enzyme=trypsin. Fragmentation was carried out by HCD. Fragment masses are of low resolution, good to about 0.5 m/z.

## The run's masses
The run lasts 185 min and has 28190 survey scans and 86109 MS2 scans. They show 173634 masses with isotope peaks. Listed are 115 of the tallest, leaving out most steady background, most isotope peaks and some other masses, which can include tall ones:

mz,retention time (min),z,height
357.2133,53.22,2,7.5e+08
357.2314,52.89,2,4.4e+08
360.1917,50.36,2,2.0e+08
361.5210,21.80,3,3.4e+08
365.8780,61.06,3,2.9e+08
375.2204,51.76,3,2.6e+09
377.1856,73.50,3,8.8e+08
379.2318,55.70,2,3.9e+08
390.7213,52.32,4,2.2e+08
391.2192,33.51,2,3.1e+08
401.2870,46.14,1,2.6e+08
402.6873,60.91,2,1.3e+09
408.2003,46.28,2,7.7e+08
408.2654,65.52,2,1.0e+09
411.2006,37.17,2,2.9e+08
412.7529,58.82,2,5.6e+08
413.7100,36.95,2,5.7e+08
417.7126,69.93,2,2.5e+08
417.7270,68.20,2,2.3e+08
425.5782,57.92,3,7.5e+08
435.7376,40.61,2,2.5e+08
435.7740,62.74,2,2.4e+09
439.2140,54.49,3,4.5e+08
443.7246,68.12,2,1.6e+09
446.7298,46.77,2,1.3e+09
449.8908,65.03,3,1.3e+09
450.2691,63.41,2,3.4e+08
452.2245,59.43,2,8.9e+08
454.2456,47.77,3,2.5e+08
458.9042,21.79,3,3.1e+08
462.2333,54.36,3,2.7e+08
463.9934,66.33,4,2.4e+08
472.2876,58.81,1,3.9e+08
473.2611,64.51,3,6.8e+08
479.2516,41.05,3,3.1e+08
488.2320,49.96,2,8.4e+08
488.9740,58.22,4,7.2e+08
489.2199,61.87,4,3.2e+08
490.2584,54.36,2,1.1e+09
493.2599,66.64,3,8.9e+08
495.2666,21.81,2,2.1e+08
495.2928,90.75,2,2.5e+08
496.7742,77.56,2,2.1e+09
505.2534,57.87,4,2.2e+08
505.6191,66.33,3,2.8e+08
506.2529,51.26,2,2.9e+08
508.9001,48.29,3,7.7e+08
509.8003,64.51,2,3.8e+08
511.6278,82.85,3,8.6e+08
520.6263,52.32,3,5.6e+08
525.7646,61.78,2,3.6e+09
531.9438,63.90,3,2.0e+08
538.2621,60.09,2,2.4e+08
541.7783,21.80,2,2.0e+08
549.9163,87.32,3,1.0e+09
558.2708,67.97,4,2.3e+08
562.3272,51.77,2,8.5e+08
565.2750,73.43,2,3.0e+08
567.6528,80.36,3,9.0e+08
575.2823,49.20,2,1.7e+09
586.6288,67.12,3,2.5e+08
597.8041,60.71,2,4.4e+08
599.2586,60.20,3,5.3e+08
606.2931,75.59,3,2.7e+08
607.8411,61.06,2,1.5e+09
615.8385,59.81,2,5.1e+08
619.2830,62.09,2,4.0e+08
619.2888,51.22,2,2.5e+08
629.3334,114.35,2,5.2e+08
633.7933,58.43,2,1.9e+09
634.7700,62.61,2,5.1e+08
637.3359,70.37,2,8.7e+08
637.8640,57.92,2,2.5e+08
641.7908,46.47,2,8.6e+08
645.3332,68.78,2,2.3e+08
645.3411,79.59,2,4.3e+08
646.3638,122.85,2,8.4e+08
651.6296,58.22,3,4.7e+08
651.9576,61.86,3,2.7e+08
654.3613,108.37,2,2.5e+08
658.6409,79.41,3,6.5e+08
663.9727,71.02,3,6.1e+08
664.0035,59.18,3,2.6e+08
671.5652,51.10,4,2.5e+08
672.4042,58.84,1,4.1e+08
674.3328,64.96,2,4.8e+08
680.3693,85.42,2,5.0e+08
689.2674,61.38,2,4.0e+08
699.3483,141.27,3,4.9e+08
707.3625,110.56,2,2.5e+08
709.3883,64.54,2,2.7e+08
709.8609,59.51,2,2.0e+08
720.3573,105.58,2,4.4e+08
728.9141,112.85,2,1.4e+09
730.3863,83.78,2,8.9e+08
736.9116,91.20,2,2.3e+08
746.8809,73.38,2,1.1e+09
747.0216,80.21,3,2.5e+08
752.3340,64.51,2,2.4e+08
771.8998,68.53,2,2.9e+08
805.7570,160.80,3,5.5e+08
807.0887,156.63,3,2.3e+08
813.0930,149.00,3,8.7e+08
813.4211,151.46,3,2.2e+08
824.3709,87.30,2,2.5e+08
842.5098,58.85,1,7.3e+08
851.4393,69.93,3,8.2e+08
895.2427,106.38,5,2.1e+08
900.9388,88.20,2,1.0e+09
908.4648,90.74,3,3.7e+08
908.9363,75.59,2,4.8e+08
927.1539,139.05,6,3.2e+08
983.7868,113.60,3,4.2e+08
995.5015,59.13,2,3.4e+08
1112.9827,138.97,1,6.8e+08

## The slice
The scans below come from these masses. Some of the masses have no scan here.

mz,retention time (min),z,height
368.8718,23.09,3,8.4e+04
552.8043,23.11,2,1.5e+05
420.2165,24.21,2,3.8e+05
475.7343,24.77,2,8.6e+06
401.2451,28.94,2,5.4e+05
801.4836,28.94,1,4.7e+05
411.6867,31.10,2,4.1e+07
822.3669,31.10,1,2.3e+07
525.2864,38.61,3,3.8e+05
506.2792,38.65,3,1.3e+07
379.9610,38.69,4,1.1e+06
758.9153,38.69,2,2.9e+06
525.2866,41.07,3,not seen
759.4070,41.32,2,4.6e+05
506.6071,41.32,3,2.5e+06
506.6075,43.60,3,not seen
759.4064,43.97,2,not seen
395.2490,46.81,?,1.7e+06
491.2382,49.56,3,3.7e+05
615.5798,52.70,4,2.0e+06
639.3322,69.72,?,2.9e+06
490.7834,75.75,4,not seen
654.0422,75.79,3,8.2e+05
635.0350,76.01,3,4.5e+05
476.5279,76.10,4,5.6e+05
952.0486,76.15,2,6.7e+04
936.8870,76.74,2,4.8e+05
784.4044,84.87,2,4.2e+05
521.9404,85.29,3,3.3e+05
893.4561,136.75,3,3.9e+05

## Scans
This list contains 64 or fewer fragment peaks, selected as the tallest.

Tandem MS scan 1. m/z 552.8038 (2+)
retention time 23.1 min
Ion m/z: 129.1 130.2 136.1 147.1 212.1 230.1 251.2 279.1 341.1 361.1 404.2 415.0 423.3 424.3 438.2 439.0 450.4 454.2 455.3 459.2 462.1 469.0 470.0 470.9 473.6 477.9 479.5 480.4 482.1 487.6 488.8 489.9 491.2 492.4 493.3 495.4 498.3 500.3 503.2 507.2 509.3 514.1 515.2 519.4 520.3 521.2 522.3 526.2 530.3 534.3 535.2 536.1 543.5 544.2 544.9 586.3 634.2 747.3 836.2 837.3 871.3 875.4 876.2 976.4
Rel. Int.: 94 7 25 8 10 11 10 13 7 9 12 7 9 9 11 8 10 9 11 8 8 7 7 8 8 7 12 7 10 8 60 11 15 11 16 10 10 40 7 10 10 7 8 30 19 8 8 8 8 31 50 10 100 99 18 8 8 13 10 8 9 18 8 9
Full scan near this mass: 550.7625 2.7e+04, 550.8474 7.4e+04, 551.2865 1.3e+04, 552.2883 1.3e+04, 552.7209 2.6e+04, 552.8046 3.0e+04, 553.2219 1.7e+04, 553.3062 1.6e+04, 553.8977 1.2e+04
What each peak is: 147.1 -> y(1) +K; 404.2 -> y(3) +RT; 519.4 -> y(4) +D; 634.2 -> y(5) +D; 747.3 -> y(6) +L; 875.4 -> y(7) +Q; 438.2 -> y(7) 2+; 976.4 -> y(8) +T; 488.8 -> y(8) 2+; 230.1 -> b(2) +KT; 586.3 -> b(5) +QLD; 129.1 -> y(1)-H2O; 212.1 -> b(2)-H2O; 341.1 -> b(3)-NH3; 454.2 -> b(4)-NH3; 543.5 -> precursor-H2O 2+; 876.2 -> y(7) isotope
Sequences that fit:
1. KTQLDDRTK | 99%

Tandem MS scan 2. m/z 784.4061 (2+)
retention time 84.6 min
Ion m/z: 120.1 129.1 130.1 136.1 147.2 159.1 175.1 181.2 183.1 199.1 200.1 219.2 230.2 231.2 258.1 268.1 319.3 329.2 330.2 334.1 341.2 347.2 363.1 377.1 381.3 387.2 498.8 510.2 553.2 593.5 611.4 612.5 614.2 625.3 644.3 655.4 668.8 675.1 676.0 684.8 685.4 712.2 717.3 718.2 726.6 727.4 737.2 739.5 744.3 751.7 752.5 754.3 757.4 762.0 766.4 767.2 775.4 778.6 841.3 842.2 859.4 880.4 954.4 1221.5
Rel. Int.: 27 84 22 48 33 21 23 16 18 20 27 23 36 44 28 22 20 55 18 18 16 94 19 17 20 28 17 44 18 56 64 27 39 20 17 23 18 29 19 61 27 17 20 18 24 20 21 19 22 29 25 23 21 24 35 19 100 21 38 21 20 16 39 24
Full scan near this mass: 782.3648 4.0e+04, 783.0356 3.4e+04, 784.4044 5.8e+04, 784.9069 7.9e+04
What each peak is: 147.2 -> y(1) +K; 363.1 -> y(3) +SE; 510.2 -> y(4) +F; 625.3 -> y(5) +D; 754.3 -> y(6) +E; 841.3 -> y(7) +S; 954.4 -> y(8) +I; 1221.5 -> y(11) +PGI; 611.4 -> y(11) 2+; 684.8 -> y(12) 2+ +F; 200.1 -> b(2) +KA; 347.2 -> b(3) +F; 614.2 -> b(6) +PGI; 129.1 -> y(1)-H2O; 183.1 -> b(2)-NH3; 329.2 -> b(3)-H2O; 319.3 -> a(3); 775.4 -> precursor-H2O 2+; 120.1 -> immonium F; 842.2 -> y(7) isotope
Sequences that fit:
1. KAFPGIISEDFSEK | 99%

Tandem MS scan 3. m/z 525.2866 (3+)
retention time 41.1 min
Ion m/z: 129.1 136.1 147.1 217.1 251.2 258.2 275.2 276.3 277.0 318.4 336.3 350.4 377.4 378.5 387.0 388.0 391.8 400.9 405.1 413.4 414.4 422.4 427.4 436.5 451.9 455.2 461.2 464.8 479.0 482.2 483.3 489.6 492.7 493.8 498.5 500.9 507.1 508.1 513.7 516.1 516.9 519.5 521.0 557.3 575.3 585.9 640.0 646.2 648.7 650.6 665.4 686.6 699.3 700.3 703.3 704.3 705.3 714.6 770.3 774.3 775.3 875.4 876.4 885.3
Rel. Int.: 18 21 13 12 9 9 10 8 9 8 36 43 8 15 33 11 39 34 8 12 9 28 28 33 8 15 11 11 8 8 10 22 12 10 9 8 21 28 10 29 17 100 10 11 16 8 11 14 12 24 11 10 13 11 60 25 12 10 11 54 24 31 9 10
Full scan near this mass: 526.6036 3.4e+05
What each peak is: 147.1 -> y(1) +K; 275.2 -> y(2) +Q; 461.2 -> y(4) +GE; 575.3 -> y(5) +N; 646.2 -> y(6) +A; 703.3 -> y(7) +G; 774.3 -> y(8) +A; 875.4 -> y(9) +T; 455.2 -> b(3) +RK[Carbamidomethyl]L; 699.3 -> b(5) +PF; 350.4 -> b(5) 2+; 400.9 -> b(6) 2+ +T; 436.5 -> b(7) 2+ +A; 464.8 -> b(8) 2+ +G; 557.3 -> b(10) 2+ +AN; 585.9 -> b(11) 2+ +G; 714.6 -> b(13) 2+ +EQ; 519.5 -> precursor-H2O 3+; 704.3 -> y(7) isotope; 775.3 -> y(8) isotope; 876.4 -> y(9) isotope
Sequences that fit:
1. RK[Carbamidomethyl]LPFTAGANGEQK | 60%
2. [Carbamidomethyl]-RKLPFTAGANGEQK | 10%

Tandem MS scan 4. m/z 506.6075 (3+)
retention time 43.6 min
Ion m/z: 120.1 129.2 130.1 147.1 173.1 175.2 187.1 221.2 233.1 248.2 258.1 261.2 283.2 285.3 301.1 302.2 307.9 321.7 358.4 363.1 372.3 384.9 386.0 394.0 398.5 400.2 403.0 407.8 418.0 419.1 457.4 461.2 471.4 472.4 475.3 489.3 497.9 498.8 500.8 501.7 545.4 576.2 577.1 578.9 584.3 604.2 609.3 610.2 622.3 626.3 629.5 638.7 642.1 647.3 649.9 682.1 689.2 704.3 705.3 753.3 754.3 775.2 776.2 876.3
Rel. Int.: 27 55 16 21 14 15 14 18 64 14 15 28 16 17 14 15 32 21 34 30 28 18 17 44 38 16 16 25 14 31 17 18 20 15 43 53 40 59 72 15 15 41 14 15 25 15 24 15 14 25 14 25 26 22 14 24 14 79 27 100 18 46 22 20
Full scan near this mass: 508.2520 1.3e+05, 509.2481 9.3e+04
What each peak is: 147.1 -> y(1) +K; 461.2 -> y(4) +GEQ; 576.2 -> y(5) +N[Deamidated]; 647.3 -> y(6) +A; 704.3 -> y(7) +G; 775.2 -> y(8) +A; 876.3 -> y(9) +T; 248.2 -> b(4) 2+; 321.7 -> b(5) 2+ +F; 407.8 -> b(7) 2+ +TA; 622.3 -> b(12) 2+; 372.3 -> b(6) 2+ or b(11) 3+; 500.8 -> precursor-H2O 3+; 120.1 -> immonium F; 577.1 -> y(5) isotope; 705.3 -> y(7) isotope; 776.2 -> y(8) isotope
Sequences that fit:
1. RKLPFTAGAN[Deamidated]GEQK | 98%

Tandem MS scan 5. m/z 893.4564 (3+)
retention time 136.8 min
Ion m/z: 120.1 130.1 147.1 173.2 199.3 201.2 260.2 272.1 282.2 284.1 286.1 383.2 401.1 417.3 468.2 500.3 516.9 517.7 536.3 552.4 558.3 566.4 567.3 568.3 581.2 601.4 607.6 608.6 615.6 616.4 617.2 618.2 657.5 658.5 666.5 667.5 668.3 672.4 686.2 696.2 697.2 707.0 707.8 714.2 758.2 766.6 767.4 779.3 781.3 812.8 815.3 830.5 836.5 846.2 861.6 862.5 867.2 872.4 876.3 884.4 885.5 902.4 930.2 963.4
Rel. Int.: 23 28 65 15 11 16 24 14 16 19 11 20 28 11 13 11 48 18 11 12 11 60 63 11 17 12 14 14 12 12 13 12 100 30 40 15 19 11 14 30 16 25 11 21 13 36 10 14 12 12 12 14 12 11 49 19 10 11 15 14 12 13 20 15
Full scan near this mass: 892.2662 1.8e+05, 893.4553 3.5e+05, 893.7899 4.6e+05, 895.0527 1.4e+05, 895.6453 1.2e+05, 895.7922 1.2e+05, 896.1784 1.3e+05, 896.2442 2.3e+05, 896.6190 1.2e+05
What each peak is: 147.1 -> y(1) +Q; 260.2 -> y(2) +L; 581.2 -> y(5) +FSS; 963.4 -> y(9); 286.1 -> b(3) +VDA; 536.3 -> b(5) +LH; 696.2 -> b(6) +C[Carbamidomethyl]; 516.9 -> b(10) 2+; 566.4 -> b(11) 2+ +V; 666.5 -> b(13) 2+ +VT; 766.6 -> b(15) 2+ +VT; 872.4 -> b(8)-H2O; 657.5 -> b(13)-H2O 2+; 120.1 -> immonium F; 697.2 -> b(6) isotope
Sequences that fit:
1. VDALHC[Carbamidomethyl]PPAAVVTVTPSPEGVFSSLQ | 99%

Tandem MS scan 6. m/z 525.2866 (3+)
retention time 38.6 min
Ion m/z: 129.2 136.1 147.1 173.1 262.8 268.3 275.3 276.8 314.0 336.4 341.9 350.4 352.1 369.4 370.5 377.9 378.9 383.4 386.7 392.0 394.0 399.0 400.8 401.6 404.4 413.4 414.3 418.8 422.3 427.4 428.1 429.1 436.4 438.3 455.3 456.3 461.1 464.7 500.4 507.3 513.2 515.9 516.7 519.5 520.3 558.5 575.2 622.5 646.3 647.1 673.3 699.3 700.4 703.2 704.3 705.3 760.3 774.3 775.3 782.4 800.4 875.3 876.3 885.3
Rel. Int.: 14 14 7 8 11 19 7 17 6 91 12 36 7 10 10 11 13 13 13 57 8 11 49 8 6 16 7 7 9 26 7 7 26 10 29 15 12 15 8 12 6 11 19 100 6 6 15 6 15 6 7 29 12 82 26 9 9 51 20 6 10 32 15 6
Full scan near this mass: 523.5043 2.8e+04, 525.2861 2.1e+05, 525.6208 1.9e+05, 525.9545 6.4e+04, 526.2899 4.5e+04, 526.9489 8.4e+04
Relative to scan 4, the neutral mass is about 56.04 Da heavier. Shared peaks include scan 4's y(1) and y(4). Moved by the same mass: that scan's y(6) to 703.2 (y(7) here).
What each peak is: 147.1 -> y(1) +K; 275.3 -> y(2) +Q; 461.1 -> y(4) +GE; 575.2 -> y(5) +N; 646.3 -> y(6) +A; 703.2 -> y(7) +G; 352.1 -> y(7) 2+; 774.3 -> y(8) +A; 875.3 -> y(9) +T; 438.3 -> y(9) 2+; 455.3 -> b(3) +RK[Carbamidomethyl]L; 276.8 -> b(4) 2+ +P; 699.3 -> b(5) +F; 350.4 -> b(5) 2+; 800.4 -> b(6) +T; 400.8 -> b(6) 2+; 436.4 -> b(7) 2+ +A; 464.7 -> b(8) 2+ +G; 500.4 -> b(9) 2+ +A; 782.4 -> b(6)-H2O; 427.4 -> b(7)-H2O 2+ or a(3); 519.5 -> precursor-H2O 3+; 647.1 -> y(6) isotope; 700.4 -> b(5) isotope; 704.3 -> y(7) isotope; 775.3 -> y(8) isotope; 876.3 -> y(9) isotope
Sequences that fit:
1. RK[Carbamidomethyl]LPFTAGANGEQK | 55%
2. [Carbamidomethyl]-RKLPFTAGANGEQK | 15%

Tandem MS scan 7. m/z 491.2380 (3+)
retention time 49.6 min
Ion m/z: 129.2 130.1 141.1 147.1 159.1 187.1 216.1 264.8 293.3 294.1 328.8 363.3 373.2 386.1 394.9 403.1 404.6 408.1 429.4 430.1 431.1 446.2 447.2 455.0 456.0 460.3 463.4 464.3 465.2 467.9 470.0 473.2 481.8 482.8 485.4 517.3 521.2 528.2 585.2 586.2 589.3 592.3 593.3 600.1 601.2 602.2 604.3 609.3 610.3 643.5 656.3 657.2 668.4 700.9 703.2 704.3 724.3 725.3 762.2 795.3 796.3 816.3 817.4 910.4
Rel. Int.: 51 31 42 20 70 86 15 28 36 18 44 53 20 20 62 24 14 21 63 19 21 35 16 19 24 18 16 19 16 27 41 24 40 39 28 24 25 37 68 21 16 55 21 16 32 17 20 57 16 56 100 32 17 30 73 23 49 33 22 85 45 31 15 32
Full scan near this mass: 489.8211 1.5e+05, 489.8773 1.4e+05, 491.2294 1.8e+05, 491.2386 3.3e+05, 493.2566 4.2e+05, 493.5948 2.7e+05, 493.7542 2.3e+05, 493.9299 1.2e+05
What each peak is: 147.1 -> y(1) +K; 294.1 -> y(2) +M[Oxidation]; 431.1 -> y(3) +H; 216.1 -> y(3) 2+; 528.2 -> y(4) +P; 264.8 -> y(4) 2+; 585.2 -> y(5) +G; 293.3 -> y(5) 2+; 656.3 -> y(6) +A; 328.8 -> y(6) 2+; 600.1 -> y(10) 2+; 643.5 -> y(11) 2+ +S; 429.4 -> y(11) 3+; 700.9 -> y(12) 2+ +D; 187.1 -> b(2) +AD; 517.3 -> b(5) +SKD; 703.2 -> b(6) +W; 816.3 -> b(7) +L; 473.2 -> b(9) 2+ +AG; 521.2 -> b(10) 2+ +P; 485.4 -> precursor-H2O 3+; 159.1 -> immonium W; 586.2 -> y(5) isotope; 657.2 -> y(6) isotope; 704.3 -> b(6) isotope; 817.4 -> b(7) isotope
Sequences that fit:
1. ADSKDWLAGPHM[Oxidation]K | 99%

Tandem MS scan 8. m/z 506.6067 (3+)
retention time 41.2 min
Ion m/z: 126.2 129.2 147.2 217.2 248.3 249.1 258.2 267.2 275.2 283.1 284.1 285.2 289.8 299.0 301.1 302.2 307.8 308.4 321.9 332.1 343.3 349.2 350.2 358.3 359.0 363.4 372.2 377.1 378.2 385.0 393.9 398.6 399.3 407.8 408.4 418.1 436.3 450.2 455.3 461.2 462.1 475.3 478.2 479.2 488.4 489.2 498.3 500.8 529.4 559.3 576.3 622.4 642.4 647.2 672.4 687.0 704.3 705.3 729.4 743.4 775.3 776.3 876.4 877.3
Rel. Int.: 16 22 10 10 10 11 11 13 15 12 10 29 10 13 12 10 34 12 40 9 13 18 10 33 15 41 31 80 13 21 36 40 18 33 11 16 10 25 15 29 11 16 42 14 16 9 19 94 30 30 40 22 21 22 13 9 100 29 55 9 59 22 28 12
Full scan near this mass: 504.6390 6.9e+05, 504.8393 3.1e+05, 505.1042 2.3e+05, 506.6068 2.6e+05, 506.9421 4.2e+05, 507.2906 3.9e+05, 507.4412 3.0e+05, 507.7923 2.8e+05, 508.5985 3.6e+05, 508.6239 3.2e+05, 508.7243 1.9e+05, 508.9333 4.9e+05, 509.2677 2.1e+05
Same precursor as scan 4, but 2 min earlier. Shared peaks include scan 4's b(12) 2+, y(1), y(4), y(5), y(6), y(7), y(8) and y(9).
What each peak is: 147.2 -> y(1) +K; 275.2 -> y(2) +Q; 461.2 -> y(4) +GE; 576.3 -> y(5) +N[Deamidated]; 647.2 -> y(6) +A; 704.3 -> y(7) +G; 775.3 -> y(8) +A; 876.4 -> y(9) +T; 285.2 -> b(2) +RK; 248.3 -> b(4) 2+ +LP; 642.4 -> b(5) +F; 321.9 -> b(5) 2+; 743.4 -> b(6) +T; 407.8 -> b(7) 2+ +A; 436.3 -> b(8) 2+ +G; 529.4 -> b(10) 2+ +AN[Deamidated]; 622.4 -> b(12) 2+ +GE; 267.2 -> b(2)-H2O; 372.2 -> b(6) 2+ or b(11) 3+; 500.8 -> precursor-H2O 3+; 462.1 -> y(4) isotope; 705.3 -> y(7) isotope; 776.3 -> y(8) isotope; 877.3 -> y(9) isotope
Sequences that fit:
1. RKLPFTAGAN[Deamidated]GEQK | 98%

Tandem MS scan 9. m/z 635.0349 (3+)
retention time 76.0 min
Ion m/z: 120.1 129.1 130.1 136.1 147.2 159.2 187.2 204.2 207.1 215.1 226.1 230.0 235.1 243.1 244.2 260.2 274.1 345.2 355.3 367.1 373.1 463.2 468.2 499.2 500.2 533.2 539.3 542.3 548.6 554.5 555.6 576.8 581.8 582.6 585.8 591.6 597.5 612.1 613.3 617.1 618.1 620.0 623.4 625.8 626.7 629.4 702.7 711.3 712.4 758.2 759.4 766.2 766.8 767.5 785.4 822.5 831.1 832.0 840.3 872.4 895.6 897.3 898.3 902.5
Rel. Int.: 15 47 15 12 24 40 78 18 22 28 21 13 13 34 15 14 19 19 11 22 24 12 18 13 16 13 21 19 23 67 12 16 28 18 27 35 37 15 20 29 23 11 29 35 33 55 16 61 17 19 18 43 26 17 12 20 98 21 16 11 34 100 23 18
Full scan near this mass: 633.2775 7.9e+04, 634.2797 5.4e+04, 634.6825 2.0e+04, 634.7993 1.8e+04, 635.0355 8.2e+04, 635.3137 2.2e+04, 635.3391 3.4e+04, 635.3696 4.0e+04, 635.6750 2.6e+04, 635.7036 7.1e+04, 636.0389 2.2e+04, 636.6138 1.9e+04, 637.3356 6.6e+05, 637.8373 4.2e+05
What each peak is: 147.2 -> y(1) +K; 260.2 -> y(2) +L; 373.1 -> y(3) +I; 187.2 -> y(3) 2+; 902.5 -> y(9); 533.2 -> y(10) 2+ +Y; 581.8 -> y(11) 2+ +P; 702.7 -> y(13) 2+ +LK; 766.8 -> y(14) 2+ +E; 831.1 -> y(15) 2+ +K; 554.5 -> y(15) 3+; 895.6 -> y(16) 2+ +E; 597.5 -> y(16) 3+; 243.1 -> b(2) +IE; 500.2 -> b(4) +KE; 613.3 -> b(5) +L; 617.1 -> b(11) 2+; 766.2 -> b(14) 2+ +AIN; 129.1 -> y(1)-H2O; 355.3 -> y(3)-H2O; 215.1 -> a(2); 629.4 -> precursor-H2O 3+; 136.1 -> immonium Y
Sequences that fit:
1. IEKELKPYGSSAINILK | 99%

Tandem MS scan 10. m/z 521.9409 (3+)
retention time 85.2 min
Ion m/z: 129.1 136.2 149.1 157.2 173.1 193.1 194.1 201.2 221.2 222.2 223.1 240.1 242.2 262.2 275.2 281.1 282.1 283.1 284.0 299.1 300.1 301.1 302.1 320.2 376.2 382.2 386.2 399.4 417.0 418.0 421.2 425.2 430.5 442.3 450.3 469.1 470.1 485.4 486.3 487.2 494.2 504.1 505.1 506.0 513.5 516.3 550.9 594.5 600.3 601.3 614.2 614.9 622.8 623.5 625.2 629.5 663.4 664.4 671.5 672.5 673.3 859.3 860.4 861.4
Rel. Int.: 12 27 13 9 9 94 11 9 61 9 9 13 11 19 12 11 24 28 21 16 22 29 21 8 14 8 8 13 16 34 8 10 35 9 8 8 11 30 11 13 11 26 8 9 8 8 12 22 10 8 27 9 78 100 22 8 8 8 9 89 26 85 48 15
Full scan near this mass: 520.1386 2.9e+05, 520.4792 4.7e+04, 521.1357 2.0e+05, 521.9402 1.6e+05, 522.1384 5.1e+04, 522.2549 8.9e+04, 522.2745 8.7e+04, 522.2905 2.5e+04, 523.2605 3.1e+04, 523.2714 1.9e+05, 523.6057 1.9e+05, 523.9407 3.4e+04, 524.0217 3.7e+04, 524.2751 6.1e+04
What each peak is: 469.1 -> y(3) +FFR; 625.2 -> y(5) +GV; 859.3 -> y(7) +PH; 430.5 -> y(7) 2+; 494.2 -> y(8) 2+ +Q; 550.9 -> y(9) 2+ +I; 594.5 -> y(10) 2+ +S; 622.8 -> y(11) 2+ +G; 672.5 -> y(12) 2+ +V; 221.2 -> b(2) +GY; 320.2 -> b(3) +V; 470.1 -> b(9) 2+; 421.2 -> y(7)-H2O 2+; 663.4 -> y(12)-H2O 2+; 193.1 -> a(2); 516.3 -> precursor-H2O 3+; 136.2 -> immonium Y; 860.4 -> y(7) isotope
Sequences that fit:
1. GYVGSIQPHGVFFR | 90%

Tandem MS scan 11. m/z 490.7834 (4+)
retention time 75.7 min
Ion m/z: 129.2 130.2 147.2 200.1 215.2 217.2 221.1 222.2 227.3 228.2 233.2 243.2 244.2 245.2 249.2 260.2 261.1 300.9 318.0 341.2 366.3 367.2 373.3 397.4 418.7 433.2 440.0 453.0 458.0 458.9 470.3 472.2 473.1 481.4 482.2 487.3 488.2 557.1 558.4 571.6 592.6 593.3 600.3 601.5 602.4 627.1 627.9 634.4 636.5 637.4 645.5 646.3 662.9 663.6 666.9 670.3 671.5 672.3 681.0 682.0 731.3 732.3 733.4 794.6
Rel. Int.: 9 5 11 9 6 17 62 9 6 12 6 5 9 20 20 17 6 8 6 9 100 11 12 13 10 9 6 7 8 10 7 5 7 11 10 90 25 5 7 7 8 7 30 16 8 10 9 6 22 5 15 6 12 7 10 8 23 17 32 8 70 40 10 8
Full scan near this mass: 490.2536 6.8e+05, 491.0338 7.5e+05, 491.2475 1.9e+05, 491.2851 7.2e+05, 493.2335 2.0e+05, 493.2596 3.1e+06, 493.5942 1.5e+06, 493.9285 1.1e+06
What each peak is: 147.2 -> y(1) +K; 260.2 -> y(2) +L; 373.3 -> y(3) +I; 487.3 -> y(4) +N; 244.2 -> y(4) 2+; 600.3 -> y(5) +I; 300.9 -> y(5) 2+; 671.5 -> y(6) +A; 557.1 -> b(4); 670.3 -> b(5) +L; 558.4 -> b(9) 2+; 645.5 -> b(11) 2+ +SS; 681.0 -> b(12) 2+ +A; 794.6 -> b(14) 2+ +IN; 470.3 -> y(4)-NH3; 636.5 -> b(11)-H2O 2+; 488.2 -> y(4) isotope
Sequences that fit:
1. IEK[Carbamidomethyl]ELKPYGSSAINILK | 40%
2. [Carbamidomethyl]-IEKELKPYGSSAINILK | 15%
3. IEKELK[Carbamidomethyl]PYGSSAINILK | 15%

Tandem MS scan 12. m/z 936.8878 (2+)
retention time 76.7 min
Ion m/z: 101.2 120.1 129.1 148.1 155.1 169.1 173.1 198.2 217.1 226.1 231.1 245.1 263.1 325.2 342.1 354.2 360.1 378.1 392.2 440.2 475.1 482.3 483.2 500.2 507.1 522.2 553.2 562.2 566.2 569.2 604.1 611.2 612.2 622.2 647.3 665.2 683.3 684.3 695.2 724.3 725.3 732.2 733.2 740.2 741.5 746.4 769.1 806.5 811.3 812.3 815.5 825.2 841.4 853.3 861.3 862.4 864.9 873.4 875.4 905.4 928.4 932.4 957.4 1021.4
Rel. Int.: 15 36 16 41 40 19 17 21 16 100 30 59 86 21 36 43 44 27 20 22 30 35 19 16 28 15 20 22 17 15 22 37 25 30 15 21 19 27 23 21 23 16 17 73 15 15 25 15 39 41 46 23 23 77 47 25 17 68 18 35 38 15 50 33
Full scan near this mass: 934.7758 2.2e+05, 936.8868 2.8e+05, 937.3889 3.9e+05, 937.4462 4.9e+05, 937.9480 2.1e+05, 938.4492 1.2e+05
What each peak is: 148.1 -> y(1) +E; 263.1 -> y(2) +D; 378.1 -> y(3) +D; 507.1 -> y(4) +E; 622.2 -> y(5) +D; 769.1 -> y(6) +F; 815.5 -> y(13) 2+; 173.1 -> b(2) +AT; 440.2 -> b(5) +APV; 683.3 -> b(7) +KD; 812.3 -> b(8) +E; 604.1 -> y(5)-H2O; 155.1 -> b(2)-H2O; 226.1 -> b(3)-H2O; 120.1 -> immonium F
Sequences that fit:
1. ATAPVKDEYEFDEDDE | 99%

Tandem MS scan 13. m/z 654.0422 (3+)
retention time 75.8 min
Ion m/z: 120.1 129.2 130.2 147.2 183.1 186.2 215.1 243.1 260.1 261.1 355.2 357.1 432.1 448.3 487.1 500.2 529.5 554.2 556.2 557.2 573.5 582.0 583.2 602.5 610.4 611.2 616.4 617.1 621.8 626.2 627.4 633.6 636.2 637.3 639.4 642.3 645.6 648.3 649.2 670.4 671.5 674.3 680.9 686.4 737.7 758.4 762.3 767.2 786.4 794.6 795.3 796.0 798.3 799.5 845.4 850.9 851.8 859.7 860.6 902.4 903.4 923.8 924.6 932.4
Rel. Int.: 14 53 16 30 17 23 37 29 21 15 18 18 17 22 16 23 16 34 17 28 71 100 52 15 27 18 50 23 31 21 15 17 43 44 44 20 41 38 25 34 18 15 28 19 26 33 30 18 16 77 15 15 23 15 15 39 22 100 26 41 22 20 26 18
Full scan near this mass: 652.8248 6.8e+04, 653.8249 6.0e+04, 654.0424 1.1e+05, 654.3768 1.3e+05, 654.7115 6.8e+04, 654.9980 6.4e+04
What each peak is: 147.2 -> y(1) +K; 260.1 -> y(2) +L; 487.1 -> y(4) +NI; 758.4 -> y(7) +SAI; 845.4 -> y(8) +S; 902.4 -> y(9) +G; 582.0 -> y(11) 2+ +PY; 767.2 -> y(14) 2+ +ELK; 859.7 -> y(15) 2+ +K[Carbamidomethyl]; 573.5 -> y(15) 3+; 923.8 -> y(16) 2+ +E; 616.4 -> y(16) 3+; 243.1 -> b(2) +IE; 557.2 -> b(4) +K[Carbamidomethyl]E; 670.4 -> b(5) +L; 798.3 -> b(6) +K; 680.9 -> b(12) 2+; 737.7 -> b(13) 2+ +I; 794.6 -> b(14) 2+ +N; 850.9 -> b(15) 2+ +I; 355.2 -> y(3)-H2O; 215.1 -> a(2); 642.3 -> a(5); 645.6 -> b(11) 2+ or y(12) 2+; 648.3 -> precursor-H2O 3+; 799.5 -> b(6) isotope; 903.4 -> y(9) isotope
Sequences that fit:
1. IEK[Carbamidomethyl]ELKPYGSSAINILK | 35%
2. IEKELK[Carbamidomethyl]PYGSSAINILK | 30%
3. IEKE[Carbamidomethyl]LKPYGSSAINILK | 5%

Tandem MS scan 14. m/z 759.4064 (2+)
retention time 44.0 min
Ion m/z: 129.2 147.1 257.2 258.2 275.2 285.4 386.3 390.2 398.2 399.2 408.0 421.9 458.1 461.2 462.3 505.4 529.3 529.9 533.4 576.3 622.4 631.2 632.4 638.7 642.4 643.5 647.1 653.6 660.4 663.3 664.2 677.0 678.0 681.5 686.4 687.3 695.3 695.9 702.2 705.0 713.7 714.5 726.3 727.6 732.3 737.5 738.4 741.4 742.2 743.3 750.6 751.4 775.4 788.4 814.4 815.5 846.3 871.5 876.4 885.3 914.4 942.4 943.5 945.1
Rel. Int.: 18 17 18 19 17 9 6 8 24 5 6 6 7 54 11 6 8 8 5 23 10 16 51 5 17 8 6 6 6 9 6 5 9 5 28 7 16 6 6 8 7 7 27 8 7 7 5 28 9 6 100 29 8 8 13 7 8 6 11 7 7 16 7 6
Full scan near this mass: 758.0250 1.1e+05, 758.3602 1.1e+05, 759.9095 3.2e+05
Same neutral mass as scan 8, at another charge, but 3 min later. The peaks in common include scan 8's b(5), b(12) 2+, y(1), y(2), y(4), y(5), y(8) and y(9).
What each peak is: 147.1 -> y(1) +K; 275.2 -> y(2) +Q; 461.2 -> y(4) +GE; 576.3 -> y(5) +N[Deamidated]; 775.4 -> y(8) +AGA; 876.4 -> y(9) +T; 398.2 -> b(3) +RKL; 642.4 -> b(5) +PF; 814.4 -> b(7) +TA; 871.5 -> b(8) +G; 942.4 -> b(9) +A; 622.4 -> b(12) 2+ +N[Deamidated]GE; 258.2 -> y(2)-NH3; 386.3 -> y(3)-H2O; 726.3 -> b(6)-NH3; 129.2 -> a(1) or y(1)-H2O; 257.2 -> a(2) or y(2)-H2O; 686.4 -> b(13) 2+ or y(7)-H2O; 750.6 -> precursor-H2O 2+; 399.2 -> b(3) isotope; 462.3 -> y(4) isotope; 643.5 -> b(5) isotope; 815.5 -> b(7) isotope; 943.5 -> b(9) isotope
Sequences that fit:
1. RKLPFTAGAN[Deamidated]GEQK | 98%

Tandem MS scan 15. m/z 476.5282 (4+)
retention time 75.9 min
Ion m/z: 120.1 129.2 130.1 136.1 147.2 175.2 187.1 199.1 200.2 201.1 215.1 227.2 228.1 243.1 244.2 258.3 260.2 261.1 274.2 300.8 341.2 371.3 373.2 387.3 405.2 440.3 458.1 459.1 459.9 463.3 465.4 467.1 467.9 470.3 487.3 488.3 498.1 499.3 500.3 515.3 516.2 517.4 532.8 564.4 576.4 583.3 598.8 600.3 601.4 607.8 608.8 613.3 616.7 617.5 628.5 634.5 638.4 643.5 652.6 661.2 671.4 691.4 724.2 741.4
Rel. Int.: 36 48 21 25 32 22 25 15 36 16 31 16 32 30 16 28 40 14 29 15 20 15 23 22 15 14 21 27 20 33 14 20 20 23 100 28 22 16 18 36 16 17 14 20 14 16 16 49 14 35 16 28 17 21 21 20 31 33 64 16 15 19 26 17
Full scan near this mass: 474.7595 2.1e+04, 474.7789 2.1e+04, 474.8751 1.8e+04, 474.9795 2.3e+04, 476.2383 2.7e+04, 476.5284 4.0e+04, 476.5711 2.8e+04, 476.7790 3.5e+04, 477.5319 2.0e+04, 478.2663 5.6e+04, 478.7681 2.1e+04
Same neutral mass as scan 9, at another charge and at about the same time. Shared peaks include that scan's b(4), b(5), b(11) 2+, y(1), y(2) and y(3).
What each peak is: 147.2 -> y(1) +K; 260.2 -> y(2) +L; 373.2 -> y(3) +I; 487.3 -> y(4) +N; 600.3 -> y(5) +I; 300.8 -> y(5) 2+; 671.4 -> y(6) +A; 500.3 -> b(4); 613.3 -> b(5) +L; 741.4 -> b(6) +K; 616.7 -> b(11) 2+; 652.6 -> b(12) 2+ +A; 607.8 -> b(11)-H2O 2+; 643.5 -> b(12)-H2O 2+; 215.1 -> a(2); 243.1 -> b(2) or y(2)-NH3; 371.3 -> b(3) or b(6) 2+; 136.1 -> immonium Y; 488.3 -> y(4) isotope; 601.4 -> y(5) isotope
Sequences that fit:
1. IEKELKPYGSSAINILK | 99%

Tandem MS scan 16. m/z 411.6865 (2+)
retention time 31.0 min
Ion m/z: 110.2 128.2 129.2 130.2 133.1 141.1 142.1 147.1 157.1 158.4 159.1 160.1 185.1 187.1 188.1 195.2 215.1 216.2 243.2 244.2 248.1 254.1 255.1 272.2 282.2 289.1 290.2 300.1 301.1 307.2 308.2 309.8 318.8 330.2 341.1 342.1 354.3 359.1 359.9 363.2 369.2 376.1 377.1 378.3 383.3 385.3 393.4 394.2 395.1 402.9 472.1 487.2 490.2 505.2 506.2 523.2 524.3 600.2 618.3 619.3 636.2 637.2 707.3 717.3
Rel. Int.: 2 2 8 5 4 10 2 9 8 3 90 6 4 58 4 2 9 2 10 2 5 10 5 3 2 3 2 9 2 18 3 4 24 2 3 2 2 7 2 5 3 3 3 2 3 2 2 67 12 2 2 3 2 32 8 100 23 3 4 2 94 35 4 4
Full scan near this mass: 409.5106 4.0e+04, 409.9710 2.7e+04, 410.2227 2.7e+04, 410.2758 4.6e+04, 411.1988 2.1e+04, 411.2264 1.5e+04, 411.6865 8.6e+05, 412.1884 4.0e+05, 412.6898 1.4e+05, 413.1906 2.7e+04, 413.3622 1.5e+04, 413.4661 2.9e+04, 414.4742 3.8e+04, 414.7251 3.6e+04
What each peak is: 147.1 -> y(1) +K; 307.2 -> y(2) +C[Carbamidomethyl]; 394.2 -> y(3) +S; 523.2 -> y(4) +E; 636.2 -> y(5) +L; 318.8 -> y(5) 2+; 707.3 -> y(6) +A; 187.1 -> b(2) +DA; 300.1 -> b(3) +L; 289.1 -> y(2)-H2O; 376.1 -> y(3)-H2O; 618.3 -> y(5)-H2O; 282.2 -> b(3)-H2O; 159.1 -> a(2); 272.2 -> a(3); 395.1 -> y(3) isotope; 524.3 -> y(4) isotope; 637.2 -> y(5) isotope
Sequences that fit:
1. DALESC[Carbamidomethyl]K | 99%

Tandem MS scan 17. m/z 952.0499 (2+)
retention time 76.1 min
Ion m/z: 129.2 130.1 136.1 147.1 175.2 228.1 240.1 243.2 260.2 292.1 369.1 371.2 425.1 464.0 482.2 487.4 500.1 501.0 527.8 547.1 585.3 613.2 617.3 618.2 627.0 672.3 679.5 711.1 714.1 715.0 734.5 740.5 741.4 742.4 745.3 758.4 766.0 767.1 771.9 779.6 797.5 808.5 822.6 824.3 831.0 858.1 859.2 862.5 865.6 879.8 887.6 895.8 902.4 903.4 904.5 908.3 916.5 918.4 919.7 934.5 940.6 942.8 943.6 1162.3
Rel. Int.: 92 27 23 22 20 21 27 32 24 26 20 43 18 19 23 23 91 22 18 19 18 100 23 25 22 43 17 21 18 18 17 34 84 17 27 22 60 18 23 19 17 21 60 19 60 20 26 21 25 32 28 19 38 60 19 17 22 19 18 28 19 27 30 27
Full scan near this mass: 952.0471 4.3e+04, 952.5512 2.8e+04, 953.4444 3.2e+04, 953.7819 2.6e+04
The same neutral mass as scan 15, at another charge and at about the same time. The peaks in common include scan 15's b(4), b(5), b(6), y(1) and y(2).
What each peak is: 147.1 -> y(1) +K; 260.2 -> y(2) +L; 758.4 -> y(7); 902.4 -> y(9) +GS; 831.0 -> y(15) 2+; 243.2 -> b(2) +IE; 371.2 -> b(3) +K; 500.1 -> b(4) +E; 613.2 -> b(5) +L; 741.4 -> b(6) +K; 766.0 -> b(14) 2+; 822.6 -> b(15) 2+ +I; 482.2 -> b(4)-H2O; 585.3 -> a(5); 136.1 -> immonium Y; 501.0 -> b(4) isotope; 742.4 -> b(6) isotope
Sequences that fit:
1. IEKELKPYGSSAINILK | 99%

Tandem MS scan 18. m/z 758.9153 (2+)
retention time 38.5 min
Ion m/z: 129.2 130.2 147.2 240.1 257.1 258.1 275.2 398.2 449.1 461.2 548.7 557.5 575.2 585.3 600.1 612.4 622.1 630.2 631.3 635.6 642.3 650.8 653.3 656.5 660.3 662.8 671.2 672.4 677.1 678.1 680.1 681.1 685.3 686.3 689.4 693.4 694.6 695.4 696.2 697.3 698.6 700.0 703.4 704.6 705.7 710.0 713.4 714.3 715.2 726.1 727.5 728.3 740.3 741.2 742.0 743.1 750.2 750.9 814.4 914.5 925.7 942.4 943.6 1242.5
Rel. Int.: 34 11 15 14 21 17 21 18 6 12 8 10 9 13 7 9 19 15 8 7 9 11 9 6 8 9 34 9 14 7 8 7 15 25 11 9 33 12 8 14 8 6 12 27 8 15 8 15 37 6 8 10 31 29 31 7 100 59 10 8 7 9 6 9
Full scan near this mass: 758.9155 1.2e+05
Against scan 14, the neutral mass is about 0.98 Da lighter. Shared peaks include scan 14's b(3), b(5), b(7), b(9), b(12) 2+, y(1), y(2) and y(4).
What each peak is: 147.2 -> y(1) +K; 275.2 -> y(2) +Q; 461.2 -> y(4) +GE; 575.2 -> y(5) +N; 703.4 -> y(7) +GA; 398.2 -> b(3) +RKL; 642.3 -> b(5) +PF; 814.4 -> b(7) +TA; 942.4 -> b(9) +GA; 1242.5 -> b(12) +NGE; 622.1 -> b(12) 2+; 685.3 -> y(7)-H2O; 925.7 -> b(9)-NH3; 129.2 -> a(1); 914.5 -> a(9); 257.1 -> a(2) or y(2)-H2O; 686.3 -> y(7)-NH3 or b(13) 2+; 750.2 -> precursor-H2O 2+; 750.9 -> precursor-NH3 2+; 943.6 -> b(9) isotope
Sequences that fit:
1. RKLPFTAGANGEQK | 99%

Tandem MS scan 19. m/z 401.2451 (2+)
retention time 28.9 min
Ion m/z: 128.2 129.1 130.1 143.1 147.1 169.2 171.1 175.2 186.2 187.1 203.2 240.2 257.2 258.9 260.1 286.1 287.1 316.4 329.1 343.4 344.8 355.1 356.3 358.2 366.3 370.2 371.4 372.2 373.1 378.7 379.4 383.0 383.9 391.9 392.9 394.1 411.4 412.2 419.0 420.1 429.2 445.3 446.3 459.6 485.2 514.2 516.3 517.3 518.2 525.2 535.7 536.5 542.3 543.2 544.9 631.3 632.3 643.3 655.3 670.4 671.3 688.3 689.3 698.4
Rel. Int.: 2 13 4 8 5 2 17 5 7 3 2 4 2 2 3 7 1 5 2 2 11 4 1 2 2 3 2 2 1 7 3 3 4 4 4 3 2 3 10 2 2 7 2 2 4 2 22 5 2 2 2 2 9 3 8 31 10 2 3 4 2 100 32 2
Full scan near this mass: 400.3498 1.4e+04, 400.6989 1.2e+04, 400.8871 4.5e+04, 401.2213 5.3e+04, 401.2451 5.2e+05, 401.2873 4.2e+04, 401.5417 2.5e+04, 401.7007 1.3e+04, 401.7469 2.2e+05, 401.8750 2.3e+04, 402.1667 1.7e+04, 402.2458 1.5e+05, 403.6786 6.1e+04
What each peak is: 147.1 -> y(1) +K; 260.1 -> y(2) +L; 445.3 -> y(3) +K[Carbamidomethyl]; 516.3 -> y(4) +A; 631.3 -> y(5) +D; 688.3 -> y(6) +G; 344.8 -> y(6) 2+; 171.1 -> b(2) +LG; 286.1 -> b(3) +D; 542.3 -> b(5) +AK[Carbamidomethyl]; 655.3 -> b(6) +L; 129.1 -> y(1)-H2O; 670.4 -> y(6)-H2O; 525.2 -> b(5)-NH3; 143.1 -> a(2); 446.3 -> y(3) isotope; 517.3 -> y(4) isotope; 543.2 -> b(5) isotope; 632.3 -> y(5) isotope; 689.3 -> y(6) isotope
Sequences that fit:
1. LGDAK[Carbamidomethyl]LK | 90%

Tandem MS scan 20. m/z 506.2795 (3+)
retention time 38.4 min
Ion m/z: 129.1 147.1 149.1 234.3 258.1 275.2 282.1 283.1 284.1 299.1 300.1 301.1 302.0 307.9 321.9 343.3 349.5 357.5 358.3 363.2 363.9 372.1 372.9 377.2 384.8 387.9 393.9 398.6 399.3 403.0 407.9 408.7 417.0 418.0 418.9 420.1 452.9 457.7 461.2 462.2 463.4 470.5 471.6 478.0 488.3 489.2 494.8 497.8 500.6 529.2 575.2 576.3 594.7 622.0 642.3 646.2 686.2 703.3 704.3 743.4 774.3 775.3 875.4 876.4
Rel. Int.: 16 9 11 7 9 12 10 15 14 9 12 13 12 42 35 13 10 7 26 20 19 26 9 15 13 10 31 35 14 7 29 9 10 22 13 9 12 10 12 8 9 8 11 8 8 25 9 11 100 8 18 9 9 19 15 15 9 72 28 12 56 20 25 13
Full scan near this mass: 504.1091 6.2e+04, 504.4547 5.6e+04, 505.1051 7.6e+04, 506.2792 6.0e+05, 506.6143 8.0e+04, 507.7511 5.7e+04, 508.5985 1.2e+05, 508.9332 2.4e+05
Same neutral mass as scan 18, at another charge and at about the same time. Recurring here: that scan's b(5), b(12) 2+, y(1), y(2), y(4), y(5) and y(7).
What each peak is: 147.1 -> y(1) +K; 275.2 -> y(2) +Q; 461.2 -> y(4) +GE; 575.2 -> y(5) +N; 646.2 -> y(6) +A; 703.3 -> y(7) +G; 774.3 -> y(8) +A; 387.9 -> y(8) 2+; 875.4 -> y(9) +T; 642.3 -> b(5); 321.9 -> b(5) 2+; 743.4 -> b(6) +T; 407.9 -> b(7) 2+ +A; 529.2 -> b(10) 2+ +GAN; 622.0 -> b(12) 2+ +GE; 258.1 -> y(2)-NH3; 372.1 -> b(6) 2+ or b(11) 3+; 686.2 -> y(7)-NH3 or b(13) 2+; 500.6 -> precursor-H2O 3+; 576.3 -> y(5) isotope; 704.3 -> y(7) isotope; 775.3 -> y(8) isotope; 876.4 -> y(9) isotope
Sequences that fit:
1. RKLPFTAGANGEQK | 99%

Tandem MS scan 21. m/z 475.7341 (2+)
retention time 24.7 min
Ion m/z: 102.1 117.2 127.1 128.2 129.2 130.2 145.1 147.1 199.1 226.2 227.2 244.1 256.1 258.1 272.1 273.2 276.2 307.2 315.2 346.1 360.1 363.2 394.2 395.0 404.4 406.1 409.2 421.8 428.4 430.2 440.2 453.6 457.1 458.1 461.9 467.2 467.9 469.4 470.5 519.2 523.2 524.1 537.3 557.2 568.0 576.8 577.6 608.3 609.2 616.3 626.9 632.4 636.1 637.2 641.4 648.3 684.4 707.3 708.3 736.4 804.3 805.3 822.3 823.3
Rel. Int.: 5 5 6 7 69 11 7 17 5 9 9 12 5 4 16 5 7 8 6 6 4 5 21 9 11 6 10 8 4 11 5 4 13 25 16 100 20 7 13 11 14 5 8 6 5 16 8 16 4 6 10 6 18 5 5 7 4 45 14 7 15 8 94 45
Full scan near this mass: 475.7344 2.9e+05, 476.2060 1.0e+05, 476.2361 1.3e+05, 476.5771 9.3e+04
Relative to scan 16, this peptide measures about 128.10 Da heavier. The peaks in common include that scan's y(1), y(2), y(3), y(4) and y(6). Shifted by that mass: that scan's b(2) to 315.2 (b(3) here).
What each peak is: 147.1 -> y(1) +K; 307.2 -> y(2) +C[Carbamidomethyl]; 394.2 -> y(3) +S; 523.2 -> y(4) +E; 707.3 -> y(6) +AL; 822.3 -> y(7) +D; 244.1 -> b(2) +KD; 315.2 -> b(3) +A; 557.2 -> b(5) +LE; 804.3 -> b(7) +SC[Carbamidomethyl]; 129.2 -> y(1)-H2O; 226.2 -> b(2)-H2O; 227.2 -> b(2)-NH3; 616.3 -> a(6); 524.1 -> y(4) isotope; 708.3 -> y(6) isotope; 823.3 -> y(7) isotope
Sequences that fit:
1. KDALESC[Carbamidomethyl]K | 99%

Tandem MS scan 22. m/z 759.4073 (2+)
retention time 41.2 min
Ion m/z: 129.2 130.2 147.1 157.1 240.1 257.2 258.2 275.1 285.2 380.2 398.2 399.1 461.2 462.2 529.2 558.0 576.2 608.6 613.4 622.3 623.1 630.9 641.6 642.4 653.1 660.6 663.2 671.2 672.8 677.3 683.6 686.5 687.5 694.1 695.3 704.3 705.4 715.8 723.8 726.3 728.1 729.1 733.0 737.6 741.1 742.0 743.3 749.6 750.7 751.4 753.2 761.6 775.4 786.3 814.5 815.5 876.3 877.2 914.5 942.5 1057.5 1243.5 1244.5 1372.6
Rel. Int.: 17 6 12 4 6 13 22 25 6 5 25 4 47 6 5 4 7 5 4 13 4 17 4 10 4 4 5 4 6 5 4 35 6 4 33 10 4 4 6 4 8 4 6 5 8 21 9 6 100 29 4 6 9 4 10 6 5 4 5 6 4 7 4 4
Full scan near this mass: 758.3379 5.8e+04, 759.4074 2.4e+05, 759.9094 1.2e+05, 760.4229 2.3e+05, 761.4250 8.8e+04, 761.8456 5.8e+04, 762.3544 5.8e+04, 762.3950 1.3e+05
Same neutral mass as scan 4, in a different charge state, but 2 min earlier. The peaks in common include scan 4's b(12) 2+, y(1), y(4), y(5), y(7), y(8) and y(9).
What each peak is: 147.1 -> y(1) +K; 275.1 -> y(2) +Q; 461.2 -> y(4) +GE; 576.2 -> y(5) +N[Deamidated]; 704.3 -> y(7) +GA; 775.4 -> y(8) +A; 876.3 -> y(9) +T; 285.2 -> b(2) +RK; 398.2 -> b(3) +L; 642.4 -> b(5) +PF; 743.3 -> b(6) +T; 814.5 -> b(7) +A; 942.5 -> b(9) +GA; 1057.5 -> b(10) +N[Deamidated]; 1243.5 -> b(12) +GE; 622.3 -> b(12) 2+; 686.5 -> b(13) 2+ +Q; 380.2 -> b(3)-H2O; 726.3 -> b(6)-NH3; 914.5 -> a(9); 257.2 -> a(2) or y(2)-H2O; 750.7 -> precursor-H2O 2+; 751.4 -> precursor-NH3 2+; 399.1 -> b(3) isotope; 462.2 -> y(4) isotope; 705.4 -> y(7) isotope; 815.5 -> b(7) isotope; 1244.5 -> b(12) isotope
Sequences that fit:
1. RKLPFTAGAN[Deamidated]GEQK | 99%

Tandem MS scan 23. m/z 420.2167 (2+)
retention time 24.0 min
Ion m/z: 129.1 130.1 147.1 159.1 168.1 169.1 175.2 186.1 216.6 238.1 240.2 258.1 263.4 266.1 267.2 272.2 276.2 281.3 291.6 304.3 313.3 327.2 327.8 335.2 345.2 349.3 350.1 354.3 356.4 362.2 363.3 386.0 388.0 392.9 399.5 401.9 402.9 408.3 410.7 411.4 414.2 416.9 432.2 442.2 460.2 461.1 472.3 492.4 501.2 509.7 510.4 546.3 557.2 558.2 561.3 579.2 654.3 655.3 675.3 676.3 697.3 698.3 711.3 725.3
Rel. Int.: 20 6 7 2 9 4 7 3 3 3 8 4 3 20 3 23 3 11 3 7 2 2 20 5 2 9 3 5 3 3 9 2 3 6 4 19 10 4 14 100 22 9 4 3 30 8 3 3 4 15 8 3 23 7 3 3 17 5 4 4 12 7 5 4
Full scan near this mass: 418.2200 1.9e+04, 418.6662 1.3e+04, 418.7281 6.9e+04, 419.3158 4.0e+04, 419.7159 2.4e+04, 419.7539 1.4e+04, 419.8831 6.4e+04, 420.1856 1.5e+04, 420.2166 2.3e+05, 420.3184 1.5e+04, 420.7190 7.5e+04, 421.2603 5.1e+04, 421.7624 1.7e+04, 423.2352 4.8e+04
What each peak is: 147.1 -> y(1) +K; 276.2 -> y(2) +E; 363.3 -> y(3) +S; 460.2 -> y(4) +P; 557.2 -> y(5) +P; 654.3 -> y(6) +P; 327.8 -> y(6) 2+; 711.3 -> y(7) +G; 186.1 -> b(2) +QG; 129.1 -> y(1)-H2O; 258.1 -> y(2)-H2O; 345.2 -> y(3)-H2O; 442.2 -> y(4)-H2O; 168.1 -> b(2)-H2O; 266.1 -> b(3)-NH3; 362.2 -> b(4)-H2O; 546.3 -> b(6)-H2O; 675.3 -> b(7)-H2O; 411.4 -> precursor-H2O 2+; 461.1 -> y(4) isotope; 558.2 -> y(5) isotope; 655.3 -> y(6) isotope
Sequences that fit:
1. QGPPPSEK | 99%

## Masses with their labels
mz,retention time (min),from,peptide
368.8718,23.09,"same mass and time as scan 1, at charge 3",KTQLDDRTK
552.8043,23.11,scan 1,KTQLDDRTK
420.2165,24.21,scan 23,QGPPPSEK
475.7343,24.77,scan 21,KDALESC[Carbamidomethyl]K
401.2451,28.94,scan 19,LGDAK[Carbamidomethyl]LK
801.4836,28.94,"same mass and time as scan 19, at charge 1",LGDAK[Carbamidomethyl]LK
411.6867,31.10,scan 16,DALESC[Carbamidomethyl]K
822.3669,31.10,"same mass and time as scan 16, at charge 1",DALESC[Carbamidomethyl]K
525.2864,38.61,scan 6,RK[Carbamidomethyl]LPFTAGANGEQK (uncertain)
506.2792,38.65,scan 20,RKLPFTAGANGEQK
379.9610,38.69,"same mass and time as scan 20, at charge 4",RKLPFTAGANGEQK
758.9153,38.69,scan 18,RKLPFTAGANGEQK
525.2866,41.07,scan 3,RK[Carbamidomethyl]LPFTAGANGEQK (uncertain)
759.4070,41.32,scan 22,RKLPFTAGAN[Deamidated]GEQK
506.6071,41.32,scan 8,RKLPFTAGAN[Deamidated]GEQK
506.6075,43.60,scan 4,RKLPFTAGAN[Deamidated]GEQK
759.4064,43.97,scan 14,RKLPFTAGAN[Deamidated]GEQK
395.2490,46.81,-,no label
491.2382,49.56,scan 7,ADSKDWLAGPHM[Oxidation]K
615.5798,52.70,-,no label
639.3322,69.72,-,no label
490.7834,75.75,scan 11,IEK[Carbamidomethyl]ELKPYGSSAINILK (only a guess)
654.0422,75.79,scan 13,IEK[Carbamidomethyl]ELKPYGSSAINILK (only a guess)
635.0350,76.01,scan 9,IEKELKPYGSSAINILK
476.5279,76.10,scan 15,IEKELKPYGSSAINILK
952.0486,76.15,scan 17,IEKELKPYGSSAINILK
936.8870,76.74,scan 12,ATAPVKDEYEFDEDDE
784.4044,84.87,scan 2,KAFPGIISEDFSEK
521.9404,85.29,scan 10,GYVGSIQPHGVFFR
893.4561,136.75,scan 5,VDALHC[Carbamidomethyl]PPAAVVTVTPSPEGVFSSLQ